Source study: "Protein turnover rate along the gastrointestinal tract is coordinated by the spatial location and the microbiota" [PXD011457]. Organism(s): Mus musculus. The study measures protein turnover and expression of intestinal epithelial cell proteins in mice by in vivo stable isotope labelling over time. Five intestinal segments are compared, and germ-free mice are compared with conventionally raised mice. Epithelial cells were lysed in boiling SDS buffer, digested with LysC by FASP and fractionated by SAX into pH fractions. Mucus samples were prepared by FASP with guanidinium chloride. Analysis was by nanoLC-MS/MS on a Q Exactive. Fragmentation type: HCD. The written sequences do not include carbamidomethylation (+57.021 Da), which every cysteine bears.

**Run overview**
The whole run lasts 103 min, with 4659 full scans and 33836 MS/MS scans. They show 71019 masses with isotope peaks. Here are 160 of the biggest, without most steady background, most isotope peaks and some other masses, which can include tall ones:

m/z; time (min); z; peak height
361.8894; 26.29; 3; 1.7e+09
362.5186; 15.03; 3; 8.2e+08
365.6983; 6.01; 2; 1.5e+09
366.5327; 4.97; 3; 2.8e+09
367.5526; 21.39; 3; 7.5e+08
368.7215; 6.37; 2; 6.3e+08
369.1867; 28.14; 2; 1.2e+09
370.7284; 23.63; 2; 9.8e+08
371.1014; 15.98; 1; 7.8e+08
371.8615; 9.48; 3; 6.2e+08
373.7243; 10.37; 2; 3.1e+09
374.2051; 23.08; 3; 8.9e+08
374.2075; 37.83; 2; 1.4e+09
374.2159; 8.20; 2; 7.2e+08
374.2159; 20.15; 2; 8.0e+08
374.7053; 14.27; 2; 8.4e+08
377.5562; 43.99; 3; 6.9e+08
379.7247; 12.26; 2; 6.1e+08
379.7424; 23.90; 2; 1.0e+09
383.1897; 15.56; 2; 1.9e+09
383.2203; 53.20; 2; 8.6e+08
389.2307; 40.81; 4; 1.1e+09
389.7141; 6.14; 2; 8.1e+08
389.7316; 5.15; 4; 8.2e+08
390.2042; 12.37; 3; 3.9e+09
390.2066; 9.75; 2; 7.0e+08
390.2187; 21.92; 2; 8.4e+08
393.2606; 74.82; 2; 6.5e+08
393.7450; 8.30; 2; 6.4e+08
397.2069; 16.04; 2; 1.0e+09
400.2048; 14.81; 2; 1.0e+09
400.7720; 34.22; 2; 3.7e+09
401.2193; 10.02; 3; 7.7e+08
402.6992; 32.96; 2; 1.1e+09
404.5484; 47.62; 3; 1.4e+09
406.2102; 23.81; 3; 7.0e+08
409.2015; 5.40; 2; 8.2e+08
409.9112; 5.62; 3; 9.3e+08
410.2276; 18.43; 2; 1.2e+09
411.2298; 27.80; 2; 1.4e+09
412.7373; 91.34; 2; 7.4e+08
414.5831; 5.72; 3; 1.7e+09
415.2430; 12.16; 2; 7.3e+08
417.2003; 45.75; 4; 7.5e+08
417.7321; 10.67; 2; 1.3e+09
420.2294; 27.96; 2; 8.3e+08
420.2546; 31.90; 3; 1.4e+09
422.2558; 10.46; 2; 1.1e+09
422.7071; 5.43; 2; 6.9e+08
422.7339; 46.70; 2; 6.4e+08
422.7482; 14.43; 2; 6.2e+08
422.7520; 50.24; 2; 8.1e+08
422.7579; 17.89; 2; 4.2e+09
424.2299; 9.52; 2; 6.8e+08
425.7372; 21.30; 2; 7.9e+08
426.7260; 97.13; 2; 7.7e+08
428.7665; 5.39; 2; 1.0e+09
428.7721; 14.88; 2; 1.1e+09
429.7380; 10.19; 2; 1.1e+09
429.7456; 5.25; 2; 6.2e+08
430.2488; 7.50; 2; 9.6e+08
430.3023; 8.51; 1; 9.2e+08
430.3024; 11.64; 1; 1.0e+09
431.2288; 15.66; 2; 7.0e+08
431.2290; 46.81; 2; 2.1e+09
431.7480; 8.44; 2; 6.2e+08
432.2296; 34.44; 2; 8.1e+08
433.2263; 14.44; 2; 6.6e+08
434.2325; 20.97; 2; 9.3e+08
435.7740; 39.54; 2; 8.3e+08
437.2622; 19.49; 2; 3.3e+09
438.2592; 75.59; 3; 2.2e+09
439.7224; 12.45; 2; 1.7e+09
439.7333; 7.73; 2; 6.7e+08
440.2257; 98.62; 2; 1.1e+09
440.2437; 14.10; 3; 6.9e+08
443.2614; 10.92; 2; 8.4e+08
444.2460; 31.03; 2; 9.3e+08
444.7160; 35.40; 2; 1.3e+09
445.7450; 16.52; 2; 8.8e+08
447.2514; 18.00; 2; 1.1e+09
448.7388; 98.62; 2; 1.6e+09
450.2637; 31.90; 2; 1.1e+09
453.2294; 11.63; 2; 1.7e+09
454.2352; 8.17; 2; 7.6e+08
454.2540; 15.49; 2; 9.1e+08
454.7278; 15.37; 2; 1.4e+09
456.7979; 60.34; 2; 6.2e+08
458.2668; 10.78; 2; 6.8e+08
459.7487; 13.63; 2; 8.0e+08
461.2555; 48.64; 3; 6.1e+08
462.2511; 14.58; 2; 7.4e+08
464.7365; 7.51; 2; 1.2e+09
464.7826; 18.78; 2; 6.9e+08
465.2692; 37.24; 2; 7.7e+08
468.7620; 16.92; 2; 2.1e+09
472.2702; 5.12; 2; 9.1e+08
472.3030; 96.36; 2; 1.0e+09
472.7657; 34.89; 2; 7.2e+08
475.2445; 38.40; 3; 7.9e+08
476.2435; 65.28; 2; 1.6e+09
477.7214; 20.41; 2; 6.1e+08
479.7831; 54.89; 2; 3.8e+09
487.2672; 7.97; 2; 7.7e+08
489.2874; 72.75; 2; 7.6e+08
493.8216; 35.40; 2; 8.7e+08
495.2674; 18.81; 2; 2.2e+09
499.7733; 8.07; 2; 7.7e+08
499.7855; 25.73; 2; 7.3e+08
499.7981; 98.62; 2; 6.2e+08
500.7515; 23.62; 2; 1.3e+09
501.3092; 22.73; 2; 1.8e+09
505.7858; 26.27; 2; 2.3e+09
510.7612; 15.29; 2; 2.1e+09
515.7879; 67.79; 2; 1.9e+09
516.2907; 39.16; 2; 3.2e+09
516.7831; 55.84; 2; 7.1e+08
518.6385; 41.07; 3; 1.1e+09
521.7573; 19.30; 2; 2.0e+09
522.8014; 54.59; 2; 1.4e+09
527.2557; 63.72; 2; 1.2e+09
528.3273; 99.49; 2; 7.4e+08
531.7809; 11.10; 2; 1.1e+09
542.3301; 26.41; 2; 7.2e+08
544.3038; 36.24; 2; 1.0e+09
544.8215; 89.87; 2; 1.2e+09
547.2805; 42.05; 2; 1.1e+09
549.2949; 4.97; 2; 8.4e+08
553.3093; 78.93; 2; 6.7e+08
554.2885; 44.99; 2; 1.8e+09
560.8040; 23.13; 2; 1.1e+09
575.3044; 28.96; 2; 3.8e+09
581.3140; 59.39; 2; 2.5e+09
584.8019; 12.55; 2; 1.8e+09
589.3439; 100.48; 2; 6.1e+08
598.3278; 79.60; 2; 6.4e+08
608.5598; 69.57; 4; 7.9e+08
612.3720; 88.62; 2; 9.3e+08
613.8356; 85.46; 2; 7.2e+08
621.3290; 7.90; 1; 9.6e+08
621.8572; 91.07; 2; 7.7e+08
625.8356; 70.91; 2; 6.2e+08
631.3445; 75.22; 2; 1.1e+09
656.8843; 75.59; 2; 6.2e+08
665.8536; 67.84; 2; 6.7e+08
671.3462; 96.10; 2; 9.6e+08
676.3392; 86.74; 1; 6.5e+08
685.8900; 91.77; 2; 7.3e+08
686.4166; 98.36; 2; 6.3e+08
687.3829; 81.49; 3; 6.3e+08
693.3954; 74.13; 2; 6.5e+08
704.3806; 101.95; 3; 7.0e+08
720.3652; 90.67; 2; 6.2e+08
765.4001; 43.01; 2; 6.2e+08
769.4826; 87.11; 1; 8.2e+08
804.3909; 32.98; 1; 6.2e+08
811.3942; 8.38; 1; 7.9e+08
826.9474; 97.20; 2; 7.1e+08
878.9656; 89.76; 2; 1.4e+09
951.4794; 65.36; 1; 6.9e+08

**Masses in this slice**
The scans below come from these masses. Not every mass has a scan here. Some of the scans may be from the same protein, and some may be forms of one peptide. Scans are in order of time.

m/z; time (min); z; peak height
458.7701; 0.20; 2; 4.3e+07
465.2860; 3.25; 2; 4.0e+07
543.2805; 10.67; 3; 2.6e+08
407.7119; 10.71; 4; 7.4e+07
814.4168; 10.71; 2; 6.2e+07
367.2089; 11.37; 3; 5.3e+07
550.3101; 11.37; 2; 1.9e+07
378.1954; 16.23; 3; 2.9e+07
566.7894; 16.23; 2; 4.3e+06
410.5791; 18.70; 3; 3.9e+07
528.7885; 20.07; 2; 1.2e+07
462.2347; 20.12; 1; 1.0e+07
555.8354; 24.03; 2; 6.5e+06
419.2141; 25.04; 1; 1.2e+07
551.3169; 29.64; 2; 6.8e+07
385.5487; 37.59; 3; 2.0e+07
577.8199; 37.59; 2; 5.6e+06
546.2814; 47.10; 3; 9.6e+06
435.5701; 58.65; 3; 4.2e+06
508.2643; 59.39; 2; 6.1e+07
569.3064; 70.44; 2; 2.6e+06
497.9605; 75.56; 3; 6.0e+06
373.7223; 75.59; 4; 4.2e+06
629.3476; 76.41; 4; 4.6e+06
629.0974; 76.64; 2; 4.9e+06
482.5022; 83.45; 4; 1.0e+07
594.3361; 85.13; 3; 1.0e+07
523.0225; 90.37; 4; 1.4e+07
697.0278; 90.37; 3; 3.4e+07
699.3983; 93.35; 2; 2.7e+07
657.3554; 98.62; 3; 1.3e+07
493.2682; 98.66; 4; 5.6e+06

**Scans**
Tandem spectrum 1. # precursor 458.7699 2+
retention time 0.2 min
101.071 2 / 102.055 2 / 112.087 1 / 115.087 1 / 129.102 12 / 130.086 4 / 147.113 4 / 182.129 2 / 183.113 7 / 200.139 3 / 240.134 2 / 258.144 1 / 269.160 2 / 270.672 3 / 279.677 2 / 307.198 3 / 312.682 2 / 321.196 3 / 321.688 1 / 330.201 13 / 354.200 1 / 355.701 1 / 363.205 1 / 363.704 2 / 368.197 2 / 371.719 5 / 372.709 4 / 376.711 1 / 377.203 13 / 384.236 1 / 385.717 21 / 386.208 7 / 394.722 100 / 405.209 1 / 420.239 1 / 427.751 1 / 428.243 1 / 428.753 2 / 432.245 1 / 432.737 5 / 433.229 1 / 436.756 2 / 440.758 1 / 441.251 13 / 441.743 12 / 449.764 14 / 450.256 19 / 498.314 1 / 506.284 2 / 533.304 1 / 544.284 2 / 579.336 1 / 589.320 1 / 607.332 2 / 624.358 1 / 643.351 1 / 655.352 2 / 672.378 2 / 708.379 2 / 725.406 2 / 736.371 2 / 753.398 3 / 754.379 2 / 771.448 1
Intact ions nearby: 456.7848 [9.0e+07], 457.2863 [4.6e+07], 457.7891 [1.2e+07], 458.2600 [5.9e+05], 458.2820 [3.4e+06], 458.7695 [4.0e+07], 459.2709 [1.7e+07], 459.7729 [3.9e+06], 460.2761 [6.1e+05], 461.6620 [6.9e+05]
Matched peaks: a1+ 101.071 | immonium E 102.055 | immonium R-NH3 112.087 | y1-H2O+ 129.102 | y1-NH3+ 130.086 | y1+ 147.113 | a2+ 200.139 | y2-H2O+ 258.144 | b4++ 270.672 | b5-NH3++ 312.682 | b5++ 321.196 | b6-H2O++ 376.711 | y3+ 377.203 | b3+ 384.236 | b6++ 385.717 | parent-H2O++ 449.764 | parent-NH3++ 450.256 | y4+ 533.304 | b5-NH3+ 624.358 | y5-NH3+ 672.378 | b6-NH3+ 753.398 | y6-NH3+ 771.448
Leading candidate: QVRRTEK (0.95)
Protein: Myosin-9 (Myh9, Q8VDD5)

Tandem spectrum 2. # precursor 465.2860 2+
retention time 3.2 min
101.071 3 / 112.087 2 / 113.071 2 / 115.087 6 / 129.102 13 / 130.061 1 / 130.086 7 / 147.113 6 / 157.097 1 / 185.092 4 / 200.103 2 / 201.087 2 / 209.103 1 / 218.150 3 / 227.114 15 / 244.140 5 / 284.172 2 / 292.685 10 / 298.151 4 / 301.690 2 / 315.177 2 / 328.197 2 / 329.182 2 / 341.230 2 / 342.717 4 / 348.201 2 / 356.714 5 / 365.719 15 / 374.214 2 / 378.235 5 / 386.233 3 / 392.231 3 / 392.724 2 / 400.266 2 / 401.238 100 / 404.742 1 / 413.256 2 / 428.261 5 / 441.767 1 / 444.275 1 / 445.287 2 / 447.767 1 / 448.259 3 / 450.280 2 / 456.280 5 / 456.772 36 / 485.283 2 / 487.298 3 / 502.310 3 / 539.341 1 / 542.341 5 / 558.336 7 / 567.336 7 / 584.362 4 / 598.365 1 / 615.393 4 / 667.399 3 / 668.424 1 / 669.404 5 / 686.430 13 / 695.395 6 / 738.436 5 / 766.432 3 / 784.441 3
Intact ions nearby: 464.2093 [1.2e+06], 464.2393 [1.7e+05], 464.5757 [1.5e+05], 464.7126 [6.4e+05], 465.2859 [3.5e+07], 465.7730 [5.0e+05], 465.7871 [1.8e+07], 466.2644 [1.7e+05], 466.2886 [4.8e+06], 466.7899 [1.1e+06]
Matched peaks: immonium Q 101.071 | immonium R-NH3 112.087 | y1-H2O+ 129.102 | y1-NH3+ 130.086 | y1+ 147.113 | internal QA 200.103 | y2+ 218.150 | b2-NH3+ 227.114 | b2+ 244.140 | b5-NH3++ 284.172 | b5++ 292.685 | b3-NH3+ 298.151 | b3+ 315.177 | y3-H2O+ 328.197 | y3-NH3+ 329.182 | internal RAI 341.230 | b6-NH3++ 348.201 | b6++ 356.714 | b7++ 392.231 | a4+ 400.266 | y7-NH3++ 413.256 | b4+ 428.261 | parent-H2O++ 456.280 | parent-NH3++ 456.772 | y4-NH3+ 485.283 | y4+ 502.310 | b5-NH3+ 567.336 | b5+ 584.362 | y5-NH3+ 598.365 | y5+ 615.393 | y6-NH3+ 669.404 | y6+ 686.430 | b6-NH3+ 695.395 | b7-NH3+ 766.432
Leading candidate: SRAIRQAK (0.99)
Protein: Myosin-9 (Myh9, Q8VDD5) (or a close relative)

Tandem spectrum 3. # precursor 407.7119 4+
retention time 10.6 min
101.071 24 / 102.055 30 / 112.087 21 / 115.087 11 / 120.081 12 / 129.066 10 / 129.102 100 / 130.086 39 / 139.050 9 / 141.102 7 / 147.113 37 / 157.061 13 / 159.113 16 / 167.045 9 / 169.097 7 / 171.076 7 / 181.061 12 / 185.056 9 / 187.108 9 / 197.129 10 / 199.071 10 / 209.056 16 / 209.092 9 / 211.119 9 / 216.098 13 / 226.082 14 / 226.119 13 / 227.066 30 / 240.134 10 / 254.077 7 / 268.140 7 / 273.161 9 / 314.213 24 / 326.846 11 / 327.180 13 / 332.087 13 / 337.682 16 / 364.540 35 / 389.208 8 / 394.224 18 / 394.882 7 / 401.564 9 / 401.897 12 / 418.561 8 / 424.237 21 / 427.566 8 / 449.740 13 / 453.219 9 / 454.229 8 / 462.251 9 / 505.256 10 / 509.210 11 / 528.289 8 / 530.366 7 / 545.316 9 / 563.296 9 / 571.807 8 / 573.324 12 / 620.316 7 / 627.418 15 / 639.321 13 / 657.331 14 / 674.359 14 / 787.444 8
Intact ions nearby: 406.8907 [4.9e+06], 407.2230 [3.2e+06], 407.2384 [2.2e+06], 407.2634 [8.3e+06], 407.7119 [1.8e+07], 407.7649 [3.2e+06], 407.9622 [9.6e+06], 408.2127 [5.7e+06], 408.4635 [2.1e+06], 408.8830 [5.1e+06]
Matched peaks: immonium Q 101.071 | immonium E 102.055 | immonium R-NH3 112.087 | y1-H2O+ 129.102 | y1-NH3+ 130.086 | y1+ 147.113 | a2+ 216.098 | b2-H2O+ 226.082 | b2-NH3+ 227.066 | y4++ 273.161 | y5++ 337.682 | y6++ 394.224 | y10+++ 424.237 | y7-NH3++ 449.740 | y11+++ 462.251 | y4-NH3+ 528.289 | y4+ 545.316 | b10++ 620.316 | y5-NH3+ 657.331 | y5+ 674.359 | y6+ 787.444
Leading candidate: NENARQQLERQNK (0.99)
Protein: Myosin-9 (Myh9, Q8VDD5)

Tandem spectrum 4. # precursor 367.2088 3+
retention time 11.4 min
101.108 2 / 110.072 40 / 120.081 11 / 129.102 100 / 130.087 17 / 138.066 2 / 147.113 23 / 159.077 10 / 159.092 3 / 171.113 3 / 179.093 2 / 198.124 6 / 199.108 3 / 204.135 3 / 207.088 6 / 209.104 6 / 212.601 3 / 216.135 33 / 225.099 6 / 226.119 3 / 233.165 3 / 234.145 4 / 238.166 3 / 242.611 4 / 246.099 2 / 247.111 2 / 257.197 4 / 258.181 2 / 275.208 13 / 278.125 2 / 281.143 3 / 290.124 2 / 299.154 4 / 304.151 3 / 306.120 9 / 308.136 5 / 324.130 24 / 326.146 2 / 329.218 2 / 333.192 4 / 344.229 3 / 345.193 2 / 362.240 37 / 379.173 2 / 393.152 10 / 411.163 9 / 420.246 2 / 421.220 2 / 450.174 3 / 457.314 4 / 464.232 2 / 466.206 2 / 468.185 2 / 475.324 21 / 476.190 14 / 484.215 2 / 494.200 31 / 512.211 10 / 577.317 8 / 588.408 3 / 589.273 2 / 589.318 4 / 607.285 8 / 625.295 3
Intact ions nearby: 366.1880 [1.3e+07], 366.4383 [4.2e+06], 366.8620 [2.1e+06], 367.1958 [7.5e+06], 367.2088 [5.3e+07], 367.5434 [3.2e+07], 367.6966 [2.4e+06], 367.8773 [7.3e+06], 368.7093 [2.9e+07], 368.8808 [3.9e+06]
Matched peaks: immonium K 101.108 | immonium H 110.072 | y1-H2O+ 129.102 | y1-NH3+ 130.087 | y1+ 147.113 | a2+ 159.077 | internal SK-H2O 198.124 | internal HS-H2O 207.088 | internal AH 209.104 | internal SK 216.135 | internal HS 225.099 | y4++ 238.166 | y2-H2O+ 257.197 | y2-NH3+ 258.181 | y2+ 275.208 | b3-H2O+ 306.120 | internal HST-H2O 308.136 | b3+ 324.130 | internal HST 326.146 | internal LSK 329.218 | y3-H2O+ 344.229 | y3+ 362.240 | b4-H2O+ 393.152 | b4+ 411.163 | y4-H2O+ 457.314 | y4+ 475.324 | a5+ 484.215 | b5-H2O+ 494.200 | b5+ 512.211 | y5+ 588.408 | b6-H2O+ 607.285 | b6+ 625.295
Leading candidate: DAHSTLLSKK (0.99)
Protein: Protein NipSnap homolog 1 (Nipsnap1, O55125)

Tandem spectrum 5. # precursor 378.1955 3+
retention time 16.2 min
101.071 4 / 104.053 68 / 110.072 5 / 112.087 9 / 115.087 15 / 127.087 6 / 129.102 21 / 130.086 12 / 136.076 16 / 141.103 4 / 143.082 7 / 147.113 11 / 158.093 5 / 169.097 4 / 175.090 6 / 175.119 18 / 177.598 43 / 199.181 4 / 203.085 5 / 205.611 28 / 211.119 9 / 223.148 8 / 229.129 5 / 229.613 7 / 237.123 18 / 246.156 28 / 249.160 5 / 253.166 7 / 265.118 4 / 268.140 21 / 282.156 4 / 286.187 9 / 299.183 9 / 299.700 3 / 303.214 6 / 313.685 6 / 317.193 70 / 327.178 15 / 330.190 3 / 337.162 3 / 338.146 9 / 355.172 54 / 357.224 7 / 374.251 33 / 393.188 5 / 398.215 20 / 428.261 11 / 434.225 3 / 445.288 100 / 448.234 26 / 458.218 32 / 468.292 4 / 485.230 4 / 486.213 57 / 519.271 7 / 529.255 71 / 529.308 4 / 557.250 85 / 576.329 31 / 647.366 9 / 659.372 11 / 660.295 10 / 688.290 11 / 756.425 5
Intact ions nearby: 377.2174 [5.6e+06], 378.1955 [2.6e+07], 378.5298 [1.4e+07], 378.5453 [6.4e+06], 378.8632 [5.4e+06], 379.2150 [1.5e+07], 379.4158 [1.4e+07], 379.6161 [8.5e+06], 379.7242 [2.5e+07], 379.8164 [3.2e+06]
Matched peaks: immonium Q 101.071 | immonium M 104.053 | immonium R-NH3 112.087 | internal AA-CO 115.087 | y1-H2O+ 129.102 | y1-NH3+ 130.086 | internal AA 143.082 | y1+ 147.113 | internal MA-CO 175.090 | internal MA 203.085 | y4++ 223.148 | b2+ 268.140 | y2-NH3+ 286.187 | internal AAR 299.183 | y2+ 303.214 | a3+ 327.178 | b3-H2O+ 337.162 | b3-NH3+ 338.146 | b3+ 355.172 | y3-NH3+ 357.224 | y3+ 374.251 | y4-NH3+ 428.261 | y4+ 445.288 | a4+ 458.218 | b4+ 486.213 | a5+ 529.255 | b5+ 557.250 | y5+ 576.329 | y6+ 647.366 | a6+ 660.295 | b6+ 688.290
Leading candidate: (-17.03)-QRSMAMAARK (0.99)
Protein: Myosin-9 (Myh9, Q8VDD5)

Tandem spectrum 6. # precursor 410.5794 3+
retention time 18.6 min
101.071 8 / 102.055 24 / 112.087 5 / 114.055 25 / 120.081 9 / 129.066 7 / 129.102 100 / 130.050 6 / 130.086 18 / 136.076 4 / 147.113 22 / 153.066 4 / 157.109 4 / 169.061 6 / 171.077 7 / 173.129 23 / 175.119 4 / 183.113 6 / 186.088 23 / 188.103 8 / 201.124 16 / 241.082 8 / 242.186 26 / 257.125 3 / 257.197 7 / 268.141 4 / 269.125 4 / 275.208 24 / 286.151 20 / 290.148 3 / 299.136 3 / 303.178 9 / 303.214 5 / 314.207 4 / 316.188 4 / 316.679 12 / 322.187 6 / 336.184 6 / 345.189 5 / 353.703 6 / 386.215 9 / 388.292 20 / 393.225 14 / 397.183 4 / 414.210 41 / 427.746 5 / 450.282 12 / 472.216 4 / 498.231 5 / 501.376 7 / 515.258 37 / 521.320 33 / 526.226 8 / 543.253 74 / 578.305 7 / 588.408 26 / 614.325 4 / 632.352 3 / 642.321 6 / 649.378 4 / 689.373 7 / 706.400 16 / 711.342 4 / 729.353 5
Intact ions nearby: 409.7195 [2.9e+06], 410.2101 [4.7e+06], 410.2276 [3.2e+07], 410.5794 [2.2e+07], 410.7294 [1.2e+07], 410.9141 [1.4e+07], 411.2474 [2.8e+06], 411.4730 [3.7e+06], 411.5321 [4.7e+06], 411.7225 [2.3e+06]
Matched peaks: immonium Q 101.071 | immonium E 102.055 | immonium R-NH3 112.087 | y1-H2O+ 129.102 | y1-NH3+ 130.086 | y1+ 147.113 | y2-H2O+ 257.197 | b2-H2O+ 268.141 | b2-NH3+ 269.125 | y2+ 275.208 | b2+ 286.151 | internal SIL 314.207 | a3+ 386.215 | y3+ 388.292 | b3-NH3+ 397.183 | b3+ 414.210 | y4+ 501.376 | a4+ 515.258 | b4-NH3+ 526.226 | b4+ 543.253 | y5+ 588.408 | a5+ 614.325 | b5+ 642.321 | b6-H2O+ 711.342 | b6+ 729.353
Leading candidate: REQEVSILKK (0.99)
Protein: Myosin-9 (Myh9, Q8VDD5)

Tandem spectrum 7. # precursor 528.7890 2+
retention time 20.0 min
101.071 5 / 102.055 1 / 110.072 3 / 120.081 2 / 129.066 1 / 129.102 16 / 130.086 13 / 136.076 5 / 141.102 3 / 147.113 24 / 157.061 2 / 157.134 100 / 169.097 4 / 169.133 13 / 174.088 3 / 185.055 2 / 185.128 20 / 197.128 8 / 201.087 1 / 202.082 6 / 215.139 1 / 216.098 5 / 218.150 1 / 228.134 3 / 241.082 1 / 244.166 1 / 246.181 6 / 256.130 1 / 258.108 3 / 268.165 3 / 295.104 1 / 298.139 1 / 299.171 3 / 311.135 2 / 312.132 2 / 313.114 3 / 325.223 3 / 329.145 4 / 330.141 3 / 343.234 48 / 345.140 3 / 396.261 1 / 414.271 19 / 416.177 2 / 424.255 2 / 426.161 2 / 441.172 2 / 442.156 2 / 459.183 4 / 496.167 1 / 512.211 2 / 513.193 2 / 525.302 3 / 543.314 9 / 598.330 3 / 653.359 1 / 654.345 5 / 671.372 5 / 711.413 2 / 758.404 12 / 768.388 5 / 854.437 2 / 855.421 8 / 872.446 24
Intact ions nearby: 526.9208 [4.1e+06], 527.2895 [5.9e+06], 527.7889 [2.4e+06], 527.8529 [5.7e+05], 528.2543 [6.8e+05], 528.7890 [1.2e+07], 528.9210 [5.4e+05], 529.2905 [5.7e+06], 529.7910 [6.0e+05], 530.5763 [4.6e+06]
Matched peaks: immonium Q 101.071 | immonium E 102.055 | y1-H2O+ 129.102 | y1-NH3+ 130.086 | internal AP-CO 141.102 | y1+ 147.113 | a2+ 157.134 | internal AP 169.097 | internal PV-CO 169.133 | internal NS-CO 174.088 | b2+ 185.128 | internal PV 197.128 | internal EA 201.087 | internal NS 202.082 | internal SQ 216.098 | internal IN 228.134 | y2+ 246.181 | internal QE 258.108 | internal APV 268.165 | internal EAP 298.139 | b3+ 299.171 | internal QEA-H2O 311.135 | internal NSQ-H2O 312.132 | y3-H2O+ 325.223 | internal QEA 329.145 | internal NSQ 330.141 | y3+ 343.234 | internal SQE 345.140 | y4-H2O+ 396.261 | y4+ 414.271 | internal SQEA 416.177 | internal NSQE 459.183 | y5-H2O+ 525.302 | y5+ 543.314 | y6-H2O+ 653.359 | y6-NH3+ 654.345 | y6+ 671.372 | y7+ 758.404 | y8-H2O+ 854.437 | y8-NH3+ 855.421 | y8+ 872.446
Leading candidate: AINSQEAPVK (0.99)
Protein: Huntingtin-interacting protein 1-related protein (Hip1r, Q9JKY5)

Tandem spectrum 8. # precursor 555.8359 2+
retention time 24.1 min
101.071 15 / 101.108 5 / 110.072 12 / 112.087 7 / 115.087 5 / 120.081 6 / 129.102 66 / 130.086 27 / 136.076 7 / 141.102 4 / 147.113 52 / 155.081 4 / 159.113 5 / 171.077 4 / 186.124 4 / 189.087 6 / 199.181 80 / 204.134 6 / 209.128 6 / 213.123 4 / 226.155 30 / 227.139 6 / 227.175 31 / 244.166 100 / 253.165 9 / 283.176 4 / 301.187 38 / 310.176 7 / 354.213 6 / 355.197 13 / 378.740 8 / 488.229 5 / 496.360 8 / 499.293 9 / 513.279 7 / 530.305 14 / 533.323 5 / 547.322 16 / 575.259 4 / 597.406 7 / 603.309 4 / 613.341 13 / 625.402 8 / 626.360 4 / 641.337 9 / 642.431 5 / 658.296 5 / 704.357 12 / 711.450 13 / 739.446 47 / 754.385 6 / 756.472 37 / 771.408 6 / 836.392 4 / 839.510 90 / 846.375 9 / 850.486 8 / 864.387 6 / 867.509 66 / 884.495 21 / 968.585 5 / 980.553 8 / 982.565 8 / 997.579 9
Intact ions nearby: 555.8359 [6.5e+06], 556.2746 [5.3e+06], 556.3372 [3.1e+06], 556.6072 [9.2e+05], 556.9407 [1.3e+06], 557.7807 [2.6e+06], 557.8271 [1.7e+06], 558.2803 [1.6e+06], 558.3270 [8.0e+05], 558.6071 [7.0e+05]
Matched peaks: immonium Q 101.071 | immonium K 101.108 | immonium R-NH3 112.087 | y1-H2O+ 129.102 | y1-NH3+ 130.086 | y1+ 147.113 | a2+ 199.181 | y2-H2O+ 226.155 | y2-NH3+ 227.139 | b2+ 227.175 | y2+ 244.166 | y3-H2O+ 354.213 | y3-NH3+ 355.197 | b4+ 496.360 | y8++ 499.293 | internal IREN 513.279 | parent-NH3++ 547.322 | a5+ 597.406 | b5+ 625.402 | a6+ 711.450 | b6+ 739.446 | y6-NH3+ 754.385 | y6+ 771.408 | a7+ 839.510 | b7-NH3+ 850.486 | b7+ 867.509 | y7+ 884.495 | y8-NH3+ 980.553 | y8+ 997.579
Leading candidate: LLIRENQPK (0.99)
Protein: Sodium/hydrogen exchanger 2 (Slc9a2, Q3ZAS0)
Probably mixed in: ERAMSTTSVTSSQPGK (3+), giving y2+ 204.134 | y3+ 301.187 | b4+ 488.229 | b5+ 575.259 | y6+ 603.309 | y7+ 704.357 | b8+ 864.387

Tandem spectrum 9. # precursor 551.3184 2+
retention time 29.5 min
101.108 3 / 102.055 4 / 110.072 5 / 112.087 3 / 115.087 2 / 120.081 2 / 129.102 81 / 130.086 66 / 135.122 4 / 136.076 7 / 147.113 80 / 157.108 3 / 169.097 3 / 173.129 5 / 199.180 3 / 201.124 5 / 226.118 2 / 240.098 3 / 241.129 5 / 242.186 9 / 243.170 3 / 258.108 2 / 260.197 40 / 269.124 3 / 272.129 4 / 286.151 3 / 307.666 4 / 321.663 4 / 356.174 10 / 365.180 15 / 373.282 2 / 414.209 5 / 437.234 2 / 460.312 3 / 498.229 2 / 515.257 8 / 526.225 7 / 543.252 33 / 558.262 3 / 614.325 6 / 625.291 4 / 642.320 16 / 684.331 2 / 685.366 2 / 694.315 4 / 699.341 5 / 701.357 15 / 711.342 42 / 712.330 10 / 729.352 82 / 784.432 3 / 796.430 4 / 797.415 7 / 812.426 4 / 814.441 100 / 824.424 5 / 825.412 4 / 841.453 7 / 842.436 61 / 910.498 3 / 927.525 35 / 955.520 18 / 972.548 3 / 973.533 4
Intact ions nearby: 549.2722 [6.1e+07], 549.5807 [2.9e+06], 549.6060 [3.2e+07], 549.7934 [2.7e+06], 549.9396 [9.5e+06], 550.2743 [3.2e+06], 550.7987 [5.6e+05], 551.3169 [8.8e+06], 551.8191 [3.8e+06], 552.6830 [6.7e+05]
Relative to scan 6, this peptide measures about 128.09 Da lighter. Recurring here: scan 6's b2+, b3+, b4+, b5+, b6+ and y1+. Shifted by that mass: scan 6's y3+ to 260.197 (y2+ here), y4+ to 373.282 (y3+ here), y5+ to 460.312 (y4+ here).
Matched peaks: immonium K 101.108 | immonium E 102.055 | immonium R-NH3 112.087 | y1-H2O+ 129.102 | y1-NH3+ 130.086 | y1+ 147.113 | internal SI-CO 173.129 | internal SI 201.124 | internal EQ-H2O 240.098 | y2-H2O+ 242.186 | y2-NH3+ 243.170 | internal EQ 258.108 | y2+ 260.197 | b2-NH3+ 269.124 | b4++ 272.129 | b2+ 286.151 | b5++ 321.663 | b6-H2O++ 356.174 | b6++ 365.180 | y3+ 373.282 | b3+ 414.209 | y4+ 460.312 | a4+ 515.257 | b4-NH3+ 526.225 | b4+ 543.252 | a5+ 614.325 | b5-NH3+ 625.291 | b5+ 642.320 | a6+ 701.357 | b6-H2O+ 711.342 | b6-NH3+ 712.330 | b6+ 729.352 | a7+ 814.441 | b7-H2O+ 824.424 | b7-NH3+ 825.412 | b7+ 842.436 | a8+ 927.525 | b8+ 955.520
Leading candidate: REQEVSILK (0.99)
Protein: Myosin-9 (Myh9, Q8VDD5)

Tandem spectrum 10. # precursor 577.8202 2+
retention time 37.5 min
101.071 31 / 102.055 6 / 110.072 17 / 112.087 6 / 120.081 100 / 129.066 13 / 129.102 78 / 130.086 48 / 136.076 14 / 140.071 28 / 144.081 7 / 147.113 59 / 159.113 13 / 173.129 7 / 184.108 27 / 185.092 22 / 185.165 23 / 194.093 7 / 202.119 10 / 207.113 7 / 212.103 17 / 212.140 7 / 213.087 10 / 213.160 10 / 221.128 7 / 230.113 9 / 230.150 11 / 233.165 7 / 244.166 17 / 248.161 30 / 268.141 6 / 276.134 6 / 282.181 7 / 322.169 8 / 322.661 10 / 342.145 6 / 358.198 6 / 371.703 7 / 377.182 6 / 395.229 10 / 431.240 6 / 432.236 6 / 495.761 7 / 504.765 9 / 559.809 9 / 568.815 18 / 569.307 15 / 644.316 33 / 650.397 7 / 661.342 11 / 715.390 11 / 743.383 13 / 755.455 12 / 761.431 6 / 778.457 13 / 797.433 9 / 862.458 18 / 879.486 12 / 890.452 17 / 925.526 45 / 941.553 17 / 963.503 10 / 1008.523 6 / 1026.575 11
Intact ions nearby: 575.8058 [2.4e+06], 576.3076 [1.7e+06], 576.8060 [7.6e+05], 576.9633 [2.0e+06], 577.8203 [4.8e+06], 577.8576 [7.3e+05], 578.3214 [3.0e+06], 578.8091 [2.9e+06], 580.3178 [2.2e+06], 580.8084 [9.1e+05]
Matched peaks: a1+ 101.071 | immonium R-NH3 112.087 | immonium F 120.081 | y1-H2O+ 129.102 | y1-NH3+ 130.086 | y1+ 147.113 | a2+ 202.119 | b2-H2O+ 212.103 | b2-NH3+ 213.087 | b2+ 230.113 | y2-H2O+ 230.150 | y2+ 248.161 | internal FQ 276.134 | b5-H2O++ 322.169 | b5-NH3++ 322.661 | b6-H2O++ 371.703 | b3+ 377.182 | y3+ 395.229 | internal FQR 432.236 | b8-H2O++ 495.761 | b8++ 504.765 | parent-H2O++ 568.815 | parent-NH3++ 569.307 | b5-NH3+ 644.316 | y5+ 650.397 | b5+ 661.342 | b6-NH3+ 743.383 | y6-NH3+ 761.431 | y6+ 778.457 | b7-NH3+ 890.452 | y7+ 925.526 | b8+ 1008.523 | y8+ 1026.575
Leading candidate: QTFQRVFTK (0.99)
Protein: Protein transport protein Sec23A (Sec23a, Q01405)

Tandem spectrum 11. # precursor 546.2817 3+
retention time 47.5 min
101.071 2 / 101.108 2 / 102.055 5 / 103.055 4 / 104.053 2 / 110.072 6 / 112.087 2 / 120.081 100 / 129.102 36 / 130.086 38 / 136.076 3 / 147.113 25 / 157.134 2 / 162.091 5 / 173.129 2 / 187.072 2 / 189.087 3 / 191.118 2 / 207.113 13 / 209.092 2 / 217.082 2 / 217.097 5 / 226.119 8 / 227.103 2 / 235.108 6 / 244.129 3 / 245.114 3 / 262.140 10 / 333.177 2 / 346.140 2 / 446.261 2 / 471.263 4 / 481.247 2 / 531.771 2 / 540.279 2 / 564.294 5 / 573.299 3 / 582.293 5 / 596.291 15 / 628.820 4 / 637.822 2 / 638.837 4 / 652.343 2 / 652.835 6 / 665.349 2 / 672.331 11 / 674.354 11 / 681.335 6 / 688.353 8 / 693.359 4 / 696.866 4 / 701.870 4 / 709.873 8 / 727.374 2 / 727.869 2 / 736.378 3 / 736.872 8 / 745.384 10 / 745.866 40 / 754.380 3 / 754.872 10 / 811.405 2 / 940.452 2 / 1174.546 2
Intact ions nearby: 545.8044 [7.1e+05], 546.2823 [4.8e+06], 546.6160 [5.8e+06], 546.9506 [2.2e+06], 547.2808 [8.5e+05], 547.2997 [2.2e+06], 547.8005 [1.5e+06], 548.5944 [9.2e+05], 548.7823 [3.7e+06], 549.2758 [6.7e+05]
Matched peaks: immonium K 101.108 | immonium E 102.055 | immonium R-NH3 112.087 | immonium F 120.081 | y1-H2O+ 129.102 | y1-NH3+ 130.086 | y1+ 147.113 | internal EG 187.072 | internal SE-CO 189.087 | a2+ 207.113 | internal SE 217.082 | b2-H2O+ 217.097 | b2+ 235.108 | y2-H2O+ 244.129 | y2-NH3+ 245.114 | y2+ 262.140 | y3+ 333.177 | b3-H2O+ 346.140 | y4+ 446.261 | b8++ 481.247 | b9++ 531.771 | parent-H2O+++ 540.279 | b10++ 596.291 | b11++ 652.835 | b12++ 688.353 | y12-NH3++ 693.359 | y12++ 701.870 | y13-H2O++ 736.378 | y13++ 745.384 | b13++ 745.866 | b10-NH3+ 1174.546
Leading candidate: FSEGERVRTELADK (0.99)
Protein: Myosin-9 (Myh9, Q8VDD5)

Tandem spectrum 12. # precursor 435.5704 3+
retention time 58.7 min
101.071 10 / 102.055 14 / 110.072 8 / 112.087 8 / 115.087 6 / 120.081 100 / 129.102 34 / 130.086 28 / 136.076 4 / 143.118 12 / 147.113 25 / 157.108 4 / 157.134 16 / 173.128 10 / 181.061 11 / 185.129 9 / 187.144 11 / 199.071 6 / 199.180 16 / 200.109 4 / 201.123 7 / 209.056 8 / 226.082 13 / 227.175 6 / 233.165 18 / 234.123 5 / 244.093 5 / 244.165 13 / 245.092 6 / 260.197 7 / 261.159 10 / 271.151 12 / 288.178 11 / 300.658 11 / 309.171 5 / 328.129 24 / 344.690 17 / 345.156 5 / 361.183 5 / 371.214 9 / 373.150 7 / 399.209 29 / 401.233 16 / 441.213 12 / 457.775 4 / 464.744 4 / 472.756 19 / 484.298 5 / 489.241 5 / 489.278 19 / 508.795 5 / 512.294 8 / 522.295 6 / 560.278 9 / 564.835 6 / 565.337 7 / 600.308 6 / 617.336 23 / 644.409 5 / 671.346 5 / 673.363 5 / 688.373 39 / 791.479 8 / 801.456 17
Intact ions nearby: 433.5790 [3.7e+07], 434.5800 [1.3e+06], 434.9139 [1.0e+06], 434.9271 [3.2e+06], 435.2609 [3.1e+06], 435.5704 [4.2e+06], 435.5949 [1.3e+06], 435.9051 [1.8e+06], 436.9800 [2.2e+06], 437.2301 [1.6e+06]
Matched peaks: immonium Q 101.071 | a1+ 102.055 | immonium R-NH3 112.087 | immonium F 120.081 | y1-H2O+ 129.102 | y1-NH3+ 130.086 | y1+ 147.113 | internal LA-CO 157.134 | internal LA 185.129 | internal LL-CO 199.180 | b2-H2O+ 226.082 | internal LL 227.175 | internal FL-CO 233.165 | b2+ 244.093 | internal FL 261.159 | y5-NH3++ 300.658 | y5++ 309.171 | y6++ 344.690 | b3-H2O+ 373.150 | y7++ 401.233 | y8++ 457.775 | y4+ 489.278 | b5-NH3+ 600.308 | b5+ 617.336 | b6-NH3+ 671.346 | b6+ 688.373 | y7+ 801.456
Leading candidate: ENFLLAQARDK (0.99)
Protein: Transient receptor potential cation channel subfamily M member 4 (Trpm4, Q7TN37)

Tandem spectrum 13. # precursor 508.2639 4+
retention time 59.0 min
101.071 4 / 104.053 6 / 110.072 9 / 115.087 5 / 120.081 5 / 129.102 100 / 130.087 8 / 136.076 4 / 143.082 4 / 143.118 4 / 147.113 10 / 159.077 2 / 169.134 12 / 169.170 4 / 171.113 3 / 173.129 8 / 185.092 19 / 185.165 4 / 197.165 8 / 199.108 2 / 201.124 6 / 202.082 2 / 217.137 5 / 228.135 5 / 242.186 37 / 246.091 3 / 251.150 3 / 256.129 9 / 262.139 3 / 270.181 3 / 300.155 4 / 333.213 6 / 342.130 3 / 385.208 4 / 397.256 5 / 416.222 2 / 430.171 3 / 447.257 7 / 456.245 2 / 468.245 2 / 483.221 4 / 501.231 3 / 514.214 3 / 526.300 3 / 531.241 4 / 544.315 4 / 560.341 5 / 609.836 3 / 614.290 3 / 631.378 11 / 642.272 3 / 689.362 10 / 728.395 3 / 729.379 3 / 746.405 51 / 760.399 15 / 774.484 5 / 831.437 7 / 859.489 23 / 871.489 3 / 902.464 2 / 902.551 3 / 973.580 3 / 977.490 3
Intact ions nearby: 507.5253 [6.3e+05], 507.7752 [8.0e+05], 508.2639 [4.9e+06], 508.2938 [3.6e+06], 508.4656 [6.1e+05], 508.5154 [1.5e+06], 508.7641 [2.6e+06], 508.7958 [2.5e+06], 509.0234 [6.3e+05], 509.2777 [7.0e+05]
Matched peaks: immonium Q 101.071 | immonium M 104.053 | y1-H2O+ 129.102 | y1-NH3+ 130.087 | y1+ 147.113 | a2+ 171.113 | b2+ 199.108 | a3+ 300.155 | b5+ 514.214 | y9++ 544.315 | y10++ 609.836 | b6+ 642.272 | y6+ 774.484 | y7+ 902.551 | y8+ 973.580
Leading candidate: TPEDAQAVMNAQTEIRKK (0.90)
Protein: La-related protein 7 (Larp7, Q05CL8)

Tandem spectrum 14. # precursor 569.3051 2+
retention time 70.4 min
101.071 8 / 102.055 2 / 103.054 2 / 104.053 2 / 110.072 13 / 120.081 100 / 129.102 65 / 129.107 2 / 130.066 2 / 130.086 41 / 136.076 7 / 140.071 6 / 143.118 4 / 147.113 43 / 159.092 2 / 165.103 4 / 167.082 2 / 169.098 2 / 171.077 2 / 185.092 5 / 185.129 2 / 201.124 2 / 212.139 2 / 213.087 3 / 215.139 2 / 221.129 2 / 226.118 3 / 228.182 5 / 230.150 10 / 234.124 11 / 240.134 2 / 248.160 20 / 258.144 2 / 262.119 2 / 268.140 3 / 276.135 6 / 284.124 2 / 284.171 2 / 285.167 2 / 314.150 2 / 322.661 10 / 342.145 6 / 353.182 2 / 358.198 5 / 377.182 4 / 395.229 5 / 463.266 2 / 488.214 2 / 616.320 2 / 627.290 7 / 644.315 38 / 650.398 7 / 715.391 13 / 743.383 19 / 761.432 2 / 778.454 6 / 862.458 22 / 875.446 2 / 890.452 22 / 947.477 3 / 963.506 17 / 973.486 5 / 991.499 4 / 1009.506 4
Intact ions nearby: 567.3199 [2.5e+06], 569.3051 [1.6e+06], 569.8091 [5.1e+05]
Against scan 10, this peptide measures about 17.03 Da lighter. Recurring here: scan 10's y1+, y2+, y3+, y5+ and y6+. Moved by the same mass: that scan's b2+ to 213.087, b5+ to 644.315, b8+ to 991.499.
Matched peaks: immonium Q 101.071 | immonium F 120.081 | y1-H2O+ 129.102 | y1-NH3+ 130.086 | y1+ 147.113 | a2+ 185.092 | b2+ 213.087 | y2-H2O+ 230.150 | y2+ 248.160 | internal FQ 276.135 | internal QR 285.167 | b5-NH3++ 314.150 | b5++ 322.661 | b3-H2O+ 342.145 | internal TFQ 377.182 | y3+ 395.229 | y7++ 463.266 | b4+ 488.214 | a5+ 616.320 | b5-NH3+ 627.290 | b5+ 644.315 | y5+ 650.398 | a6+ 715.391 | b6+ 743.383 | y6-NH3+ 761.432 | y6+ 778.454 | a7+ 862.458 | b7+ 890.452 | a8+ 963.506 | b8-H2O+ 973.486 | b8+ 991.499
Leading candidate: (-17.03)-QTFQRVFTK (0.99)
Protein: Protein transport protein Sec23A (Sec23a, Q01405)

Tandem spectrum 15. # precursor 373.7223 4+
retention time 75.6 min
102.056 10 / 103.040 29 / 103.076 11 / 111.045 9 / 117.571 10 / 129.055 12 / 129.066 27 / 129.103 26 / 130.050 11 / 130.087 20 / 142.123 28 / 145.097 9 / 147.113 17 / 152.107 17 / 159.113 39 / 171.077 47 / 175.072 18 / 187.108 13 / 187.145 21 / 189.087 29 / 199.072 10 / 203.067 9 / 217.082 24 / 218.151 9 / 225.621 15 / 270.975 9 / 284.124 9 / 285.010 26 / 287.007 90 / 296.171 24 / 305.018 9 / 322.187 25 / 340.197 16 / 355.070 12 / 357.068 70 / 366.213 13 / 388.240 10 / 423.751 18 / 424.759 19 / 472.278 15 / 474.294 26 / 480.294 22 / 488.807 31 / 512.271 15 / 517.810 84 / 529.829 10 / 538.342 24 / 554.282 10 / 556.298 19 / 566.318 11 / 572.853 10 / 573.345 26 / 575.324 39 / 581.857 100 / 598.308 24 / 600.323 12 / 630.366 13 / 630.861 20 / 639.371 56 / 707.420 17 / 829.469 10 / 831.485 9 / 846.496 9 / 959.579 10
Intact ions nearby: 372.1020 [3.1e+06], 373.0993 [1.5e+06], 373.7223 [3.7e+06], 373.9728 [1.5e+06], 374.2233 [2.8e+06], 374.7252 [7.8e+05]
Matched peaks: y1-H2O+ 129.103 | y1-NH3+ 130.087 | y1+ 147.113 | y3++ 159.113 | a2+ 187.145 | y2+ 218.151 | y10+++ 388.240 | y7-NH3++ 423.751 | y8-NH3++ 480.294 | y8++ 488.807 | y9-NH3++ 529.829 | y9++ 538.342 | y10-H2O++ 572.853 | y10-NH3++ 573.345 | y10++ 581.857 | y11-H2O++ 630.366 | y11-NH3++ 630.861 | y11++ 639.371 | y6+ 707.420 | y7-NH3+ 846.496 | y8-NH3+ 959.579
Leading candidate: LTDSVLRSFRVAK (0.99)
Protein: WD repeat-containing protein 82 (Wdr82, Q8BFQ4)

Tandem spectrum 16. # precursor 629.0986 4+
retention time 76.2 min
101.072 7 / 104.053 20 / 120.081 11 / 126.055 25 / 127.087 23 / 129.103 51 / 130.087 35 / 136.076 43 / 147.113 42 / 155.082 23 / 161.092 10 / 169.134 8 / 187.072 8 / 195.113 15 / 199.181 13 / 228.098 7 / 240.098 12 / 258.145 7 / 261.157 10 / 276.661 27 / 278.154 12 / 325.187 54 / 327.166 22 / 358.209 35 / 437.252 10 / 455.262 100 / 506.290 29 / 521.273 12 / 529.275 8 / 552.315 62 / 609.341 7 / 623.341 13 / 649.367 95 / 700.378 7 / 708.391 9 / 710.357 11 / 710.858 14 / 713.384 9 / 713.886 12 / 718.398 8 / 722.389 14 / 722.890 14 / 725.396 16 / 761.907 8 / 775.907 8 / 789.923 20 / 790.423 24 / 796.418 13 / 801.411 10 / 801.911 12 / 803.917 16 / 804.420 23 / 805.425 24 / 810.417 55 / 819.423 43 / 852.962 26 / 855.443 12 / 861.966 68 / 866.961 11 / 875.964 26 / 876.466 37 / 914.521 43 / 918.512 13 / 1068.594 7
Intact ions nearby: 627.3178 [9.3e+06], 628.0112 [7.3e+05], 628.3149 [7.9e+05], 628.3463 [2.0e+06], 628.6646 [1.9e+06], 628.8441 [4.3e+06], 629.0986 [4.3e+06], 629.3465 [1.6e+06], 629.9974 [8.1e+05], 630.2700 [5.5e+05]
Matched peaks: internal PG-CO 127.087 | y1-H2O+ 129.103 | y1-NH3+ 130.087 | y1+ 147.113 | internal PG 155.082 | b2+ 187.072 | internal PP 195.113 | b3-H2O+ 240.098 | internal GLS 258.145 | y3+ 261.157 | y6++ 276.661 | y7++ 325.187 | internal AGTP 327.166 | y4+ 358.209 | y5+ 455.262 | y6+ 552.315 | y7+ 649.367 | b16-H2O++ 710.357 | b16-H2O++ iso1 710.858 | b17++ 775.907 | b18-H2O++ 810.417 | b18++ 819.423 | b19-H2O++ 866.961 | b19++ 875.964 | b19++ iso1 876.466
Leading candidate: EGAAGTPRARPTSAGGLSLLPPPPGGK with an M+1 precursor (0.90)
Protein: Adaptin ear-binding coat-associated protein 2 (Necap2, Q9D1J1)

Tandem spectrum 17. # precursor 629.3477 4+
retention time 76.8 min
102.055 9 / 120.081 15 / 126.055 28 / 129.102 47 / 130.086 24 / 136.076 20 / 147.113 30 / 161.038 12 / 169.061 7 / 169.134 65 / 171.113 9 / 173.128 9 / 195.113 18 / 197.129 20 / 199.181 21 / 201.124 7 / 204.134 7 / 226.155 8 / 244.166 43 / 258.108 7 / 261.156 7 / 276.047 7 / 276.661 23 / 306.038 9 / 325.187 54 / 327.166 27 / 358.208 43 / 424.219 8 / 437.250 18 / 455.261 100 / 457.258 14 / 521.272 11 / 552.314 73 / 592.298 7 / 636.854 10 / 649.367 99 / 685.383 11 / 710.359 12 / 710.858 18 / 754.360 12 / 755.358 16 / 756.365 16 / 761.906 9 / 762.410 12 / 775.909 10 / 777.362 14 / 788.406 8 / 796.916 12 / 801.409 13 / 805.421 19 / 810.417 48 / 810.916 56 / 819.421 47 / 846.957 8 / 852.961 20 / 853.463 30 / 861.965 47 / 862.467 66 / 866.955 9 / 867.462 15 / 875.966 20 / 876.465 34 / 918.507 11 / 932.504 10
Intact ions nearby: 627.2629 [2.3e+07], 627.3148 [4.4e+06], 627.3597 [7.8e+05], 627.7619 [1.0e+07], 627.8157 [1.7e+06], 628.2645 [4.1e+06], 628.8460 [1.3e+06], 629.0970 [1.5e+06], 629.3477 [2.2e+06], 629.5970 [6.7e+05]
Matched peaks: a1+ 102.055 | y1-H2O+ 129.102 | y1-NH3+ 130.086 | y1+ 147.113 | b2-H2O+ 169.061 | internal GL 171.113 | internal LS-CO 173.128 | internal PP 195.113 | internal LS 201.124 | y2+ 204.134 | b3+ 258.108 | y3+ 261.156 | y6++ 276.661 | y7++ 325.187 | internal AGTP 327.166 | y4+ 358.208 | y5+ 455.261 | y6+ 552.314 | y7+ 649.367 | b16-H2O++ 710.359 | b16-H2O++ iso1 710.858 | b17++ 775.909 | b18-H2O++ 810.417 | b18-H2O++ iso1 810.916 | b18++ 819.421 | b19-H2O++ 866.955 | b19-H2O++ iso1 867.462 | b19++ 875.966 | b19++ iso1 876.465 | b20++ 932.504
Leading candidate: EGAAGTPRARPTSAGGLSLLPPPPGGK with an M+2 precursor (0.90)
Protein: Adaptin ear-binding coat-associated protein 2 (Necap2, Q9D1J1)

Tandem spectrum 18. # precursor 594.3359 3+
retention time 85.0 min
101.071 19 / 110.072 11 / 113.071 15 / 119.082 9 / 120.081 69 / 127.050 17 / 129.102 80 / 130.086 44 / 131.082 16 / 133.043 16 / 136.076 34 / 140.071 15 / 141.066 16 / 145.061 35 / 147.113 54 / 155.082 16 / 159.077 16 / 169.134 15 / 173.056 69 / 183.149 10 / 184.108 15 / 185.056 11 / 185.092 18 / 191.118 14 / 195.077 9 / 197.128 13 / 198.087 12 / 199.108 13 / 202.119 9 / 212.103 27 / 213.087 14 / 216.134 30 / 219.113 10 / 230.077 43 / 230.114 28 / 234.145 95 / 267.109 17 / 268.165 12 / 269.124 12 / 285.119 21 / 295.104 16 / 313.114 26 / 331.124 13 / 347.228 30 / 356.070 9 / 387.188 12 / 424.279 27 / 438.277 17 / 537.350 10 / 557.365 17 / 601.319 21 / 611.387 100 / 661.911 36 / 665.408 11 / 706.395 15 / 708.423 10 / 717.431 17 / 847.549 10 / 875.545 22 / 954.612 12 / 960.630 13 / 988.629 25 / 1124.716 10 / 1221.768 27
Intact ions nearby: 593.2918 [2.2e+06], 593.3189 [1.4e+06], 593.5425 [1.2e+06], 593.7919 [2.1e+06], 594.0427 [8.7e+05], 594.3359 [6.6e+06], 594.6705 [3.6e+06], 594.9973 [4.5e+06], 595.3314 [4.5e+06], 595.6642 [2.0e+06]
Matched peaks: immonium Q 101.071 | y1-H2O+ 129.102 | y1-NH3+ 130.086 | internal GT-CO 131.082 | internal GT-H2O 141.066 | a2+ 145.061 | y1+ 147.113 | internal PG 155.082 | internal GT 159.077 | b2+ 173.056 | internal TP 199.108 | internal TQ-CO 202.119 | internal TQ-H2O 212.103 | y2-H2O+ 216.134 | b3+ 230.077 | internal TQ 230.114 | y2+ 234.145 | internal PGL 268.165 | b4-H2O+ 313.114 | b4+ 331.124 | y3+ 347.228 | internal PGLLR 537.350 | y5+ 557.365 | y11++ 611.387 | y12++ 661.911 | internal PGLLRQ 665.408 | y13-NH3++ 717.431 | y8+ 954.612 | y10+ 1124.716 | y11+ 1221.768
Leading candidate: DGGTQTPGLLRQPLLSK (0.99)
Protein: Sodium/hydrogen exchanger 2 (Slc9a2, Q3ZAS0)

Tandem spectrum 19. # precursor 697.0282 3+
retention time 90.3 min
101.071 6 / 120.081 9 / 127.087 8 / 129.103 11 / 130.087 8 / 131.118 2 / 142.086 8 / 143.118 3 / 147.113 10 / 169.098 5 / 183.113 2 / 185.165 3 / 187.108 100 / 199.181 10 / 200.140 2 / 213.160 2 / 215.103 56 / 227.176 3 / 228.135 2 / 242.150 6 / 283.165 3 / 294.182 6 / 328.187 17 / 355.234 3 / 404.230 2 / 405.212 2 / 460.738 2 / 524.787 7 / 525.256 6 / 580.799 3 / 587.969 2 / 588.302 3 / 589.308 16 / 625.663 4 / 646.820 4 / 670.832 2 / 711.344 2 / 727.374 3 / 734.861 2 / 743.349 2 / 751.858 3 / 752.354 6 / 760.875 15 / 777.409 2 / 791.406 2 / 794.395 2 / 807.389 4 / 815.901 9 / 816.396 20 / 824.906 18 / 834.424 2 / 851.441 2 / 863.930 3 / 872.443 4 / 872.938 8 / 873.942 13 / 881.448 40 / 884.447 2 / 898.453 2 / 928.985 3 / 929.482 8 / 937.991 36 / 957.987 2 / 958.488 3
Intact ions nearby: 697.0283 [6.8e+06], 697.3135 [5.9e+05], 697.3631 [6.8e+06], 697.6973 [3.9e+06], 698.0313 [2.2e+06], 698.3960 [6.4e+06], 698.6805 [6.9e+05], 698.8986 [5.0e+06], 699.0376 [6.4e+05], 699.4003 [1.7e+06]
Matched peaks: immonium Q 101.071 | immonium F 120.081 | y1-H2O+ 129.103 | y1-NH3+ 130.087 | y1+ 147.113 | internal VL-CO 185.165 | a2+ 187.108 | internal LL-CO 199.181 | internal QV-CO 200.140 | internal VL 213.160 | b2+ 215.103 | internal LL 227.176 | internal QV 228.135 | internal LQ 242.150 | y2+ 294.182 | b3+ 328.187 | internal LLQ 355.234 | y3-H2O+ 404.230 | y3-NH3+ 405.212 | y8++ 524.787 | y9-NH3++ 580.799 | y14+++ 587.969 | y14+++ iso1 588.302 | y9++ 589.308 | y15+++ 625.663 | y10++ 646.820 | y11++ 711.344 | y12++ 760.875 | y13-H2O++ 815.901 | y13-NH3++ 816.396 | y13++ 824.906 | b14++ 834.424 | y14-H2O++ 872.443 | y14-NH3++ 872.938 | y14++ 881.448 | b15++ 898.453 | y15-H2O++ 928.985 | y15-NH3++ 929.482 | y15++ 937.991
Leading candidate: DVLLQVEDERRNAEQFK (0.99)
Protein: Myosin-9 (Myh9, Q8VDD5)

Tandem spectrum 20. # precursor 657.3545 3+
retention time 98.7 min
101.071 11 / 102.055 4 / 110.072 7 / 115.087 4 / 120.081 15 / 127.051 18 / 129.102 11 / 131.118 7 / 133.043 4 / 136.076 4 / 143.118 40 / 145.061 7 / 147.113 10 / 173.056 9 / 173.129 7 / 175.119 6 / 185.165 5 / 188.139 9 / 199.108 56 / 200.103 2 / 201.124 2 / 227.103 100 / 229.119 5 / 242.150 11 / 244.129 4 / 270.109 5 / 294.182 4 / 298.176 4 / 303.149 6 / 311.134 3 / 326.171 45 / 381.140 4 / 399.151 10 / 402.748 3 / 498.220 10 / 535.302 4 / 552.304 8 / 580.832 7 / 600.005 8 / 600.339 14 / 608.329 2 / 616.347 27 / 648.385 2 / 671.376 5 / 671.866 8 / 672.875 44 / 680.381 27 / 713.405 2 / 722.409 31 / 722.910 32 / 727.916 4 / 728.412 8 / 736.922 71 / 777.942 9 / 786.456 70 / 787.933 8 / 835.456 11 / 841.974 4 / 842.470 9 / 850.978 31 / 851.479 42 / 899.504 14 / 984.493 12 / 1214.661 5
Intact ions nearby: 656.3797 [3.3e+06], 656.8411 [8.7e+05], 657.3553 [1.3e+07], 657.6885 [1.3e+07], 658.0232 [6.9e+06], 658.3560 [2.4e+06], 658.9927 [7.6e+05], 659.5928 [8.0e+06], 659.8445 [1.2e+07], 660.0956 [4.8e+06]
Matched peaks: immonium Q 101.071 | immonium E 102.055 | y1-H2O+ 129.102 | a2+ 145.061 | y1+ 147.113 | b2+ 173.056 | b3+ 270.109 | internal PEV 326.171 | b4-H2O+ 381.140 | b4+ 399.151 | y6++ 402.748 | b5+ 498.220 | y4+ 535.302 | y9++ 580.832 | y15+++ 600.005 | y15+++ iso1 600.339 | y10++ 616.347 | y5+ 648.385 | y11-H2O++ 671.376 | y11-NH3++ 671.866 | y11++ 680.381 | y12-H2O++ 727.916 | y12-NH3++ 728.412 | y12++ 736.922 | y13-NH3++ 777.942 | y13++ 786.456 | y14-H2O++ 841.974 | y14-NH3++ 842.470 | y14++ 850.978 | y14++ iso1 851.479 | y15++ 899.504 | y10-NH3+ 1214.661
Leading candidate: GDPEVLQAQVERIMTRK (0.99)
Protein: Transient receptor potential cation channel subfamily M member 4 (Trpm4, Q7TN37)

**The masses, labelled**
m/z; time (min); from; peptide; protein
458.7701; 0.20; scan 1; QVRRTEK; Myh9
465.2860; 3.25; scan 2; SRAIRQAK; Myh9 (or a close relative)
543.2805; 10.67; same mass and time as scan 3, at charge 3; NENARQQLERQNK; Myh9
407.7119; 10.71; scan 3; NENARQQLERQNK; Myh9
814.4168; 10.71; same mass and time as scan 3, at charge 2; NENARQQLERQNK; Myh9
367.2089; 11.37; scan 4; DAHSTLLSKK; Nipsnap1
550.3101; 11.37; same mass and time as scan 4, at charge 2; DAHSTLLSKK; Nipsnap1
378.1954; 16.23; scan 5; (-17.03)-QRSMAMAARK; Myh9
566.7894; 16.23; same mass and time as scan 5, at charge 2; (-17.03)-QRSMAMAARK; Myh9
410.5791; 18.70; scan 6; REQEVSILKK; Myh9
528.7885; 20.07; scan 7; AINSQEAPVK; Hip1r
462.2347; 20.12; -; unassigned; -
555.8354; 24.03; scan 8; LLIRENQPK; Slc9a2
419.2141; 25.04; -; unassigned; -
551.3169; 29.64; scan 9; REQEVSILK; Myh9
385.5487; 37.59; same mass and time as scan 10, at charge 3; QTFQRVFTK; Sec23a
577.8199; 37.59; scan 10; QTFQRVFTK; Sec23a
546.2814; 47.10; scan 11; FSEGERVRTELADK; Myh9
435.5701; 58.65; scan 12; ENFLLAQARDK; Trpm4
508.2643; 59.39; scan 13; TPEDAQAVMNAQTEIRKK; Larp7
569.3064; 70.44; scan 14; (-17.03)-QTFQRVFTK; Sec23a
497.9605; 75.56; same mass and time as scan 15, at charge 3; LTDSVLRSFRVAK; Wdr82
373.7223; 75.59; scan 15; LTDSVLRSFRVAK; Wdr82
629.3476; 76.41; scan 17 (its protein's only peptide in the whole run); EGAAGTPRARPTSAGGLSLLPPPPGGK with an M+2 precursor; Necap2 (rests on one peptide)
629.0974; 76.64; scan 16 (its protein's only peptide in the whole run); EGAAGTPRARPTSAGGLSLLPPPPGGK with an M+1 precursor; Necap2 (rests on one peptide)
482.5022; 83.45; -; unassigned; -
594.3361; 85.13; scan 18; DGGTQTPGLLRQPLLSK; Slc9a2
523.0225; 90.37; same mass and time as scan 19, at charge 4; DVLLQVEDERRNAEQFK; Myh9
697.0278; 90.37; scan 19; DVLLQVEDERRNAEQFK; Myh9
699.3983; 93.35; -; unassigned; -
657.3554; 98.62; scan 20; GDPEVLQAQVERIMTRK; Trpm4
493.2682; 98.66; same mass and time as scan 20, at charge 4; GDPEVLQAQVERIMTRK; Trpm4

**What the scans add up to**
- Scans 1, 2, 3, 5, 6, 9, 11 and 19: 8 peptides of Myosin-9 (Myh9, Q8VDD5). These scans cover residues 262-269, 1165-1174, 1261-1274, 1604-1613, 1776-1788, 1836-1842 and 1846-1862 of its 1960 residues. 1 of the peptides could also come from a close relative.
- Scans 8 and 18: 2 peptides of Sodium/hydrogen exchanger 2 (Slc9a2, Q3ZAS0). These scans cover residues 542-550 and 755-771 of its 814 residues.
- Scans 12 and 20: 2 peptides of Transient receptor potential cation channel subfamily M member 4 (Trpm4, Q7TN37). These scans cover residues 343-359 and 1129-1139 of its 1213 residues.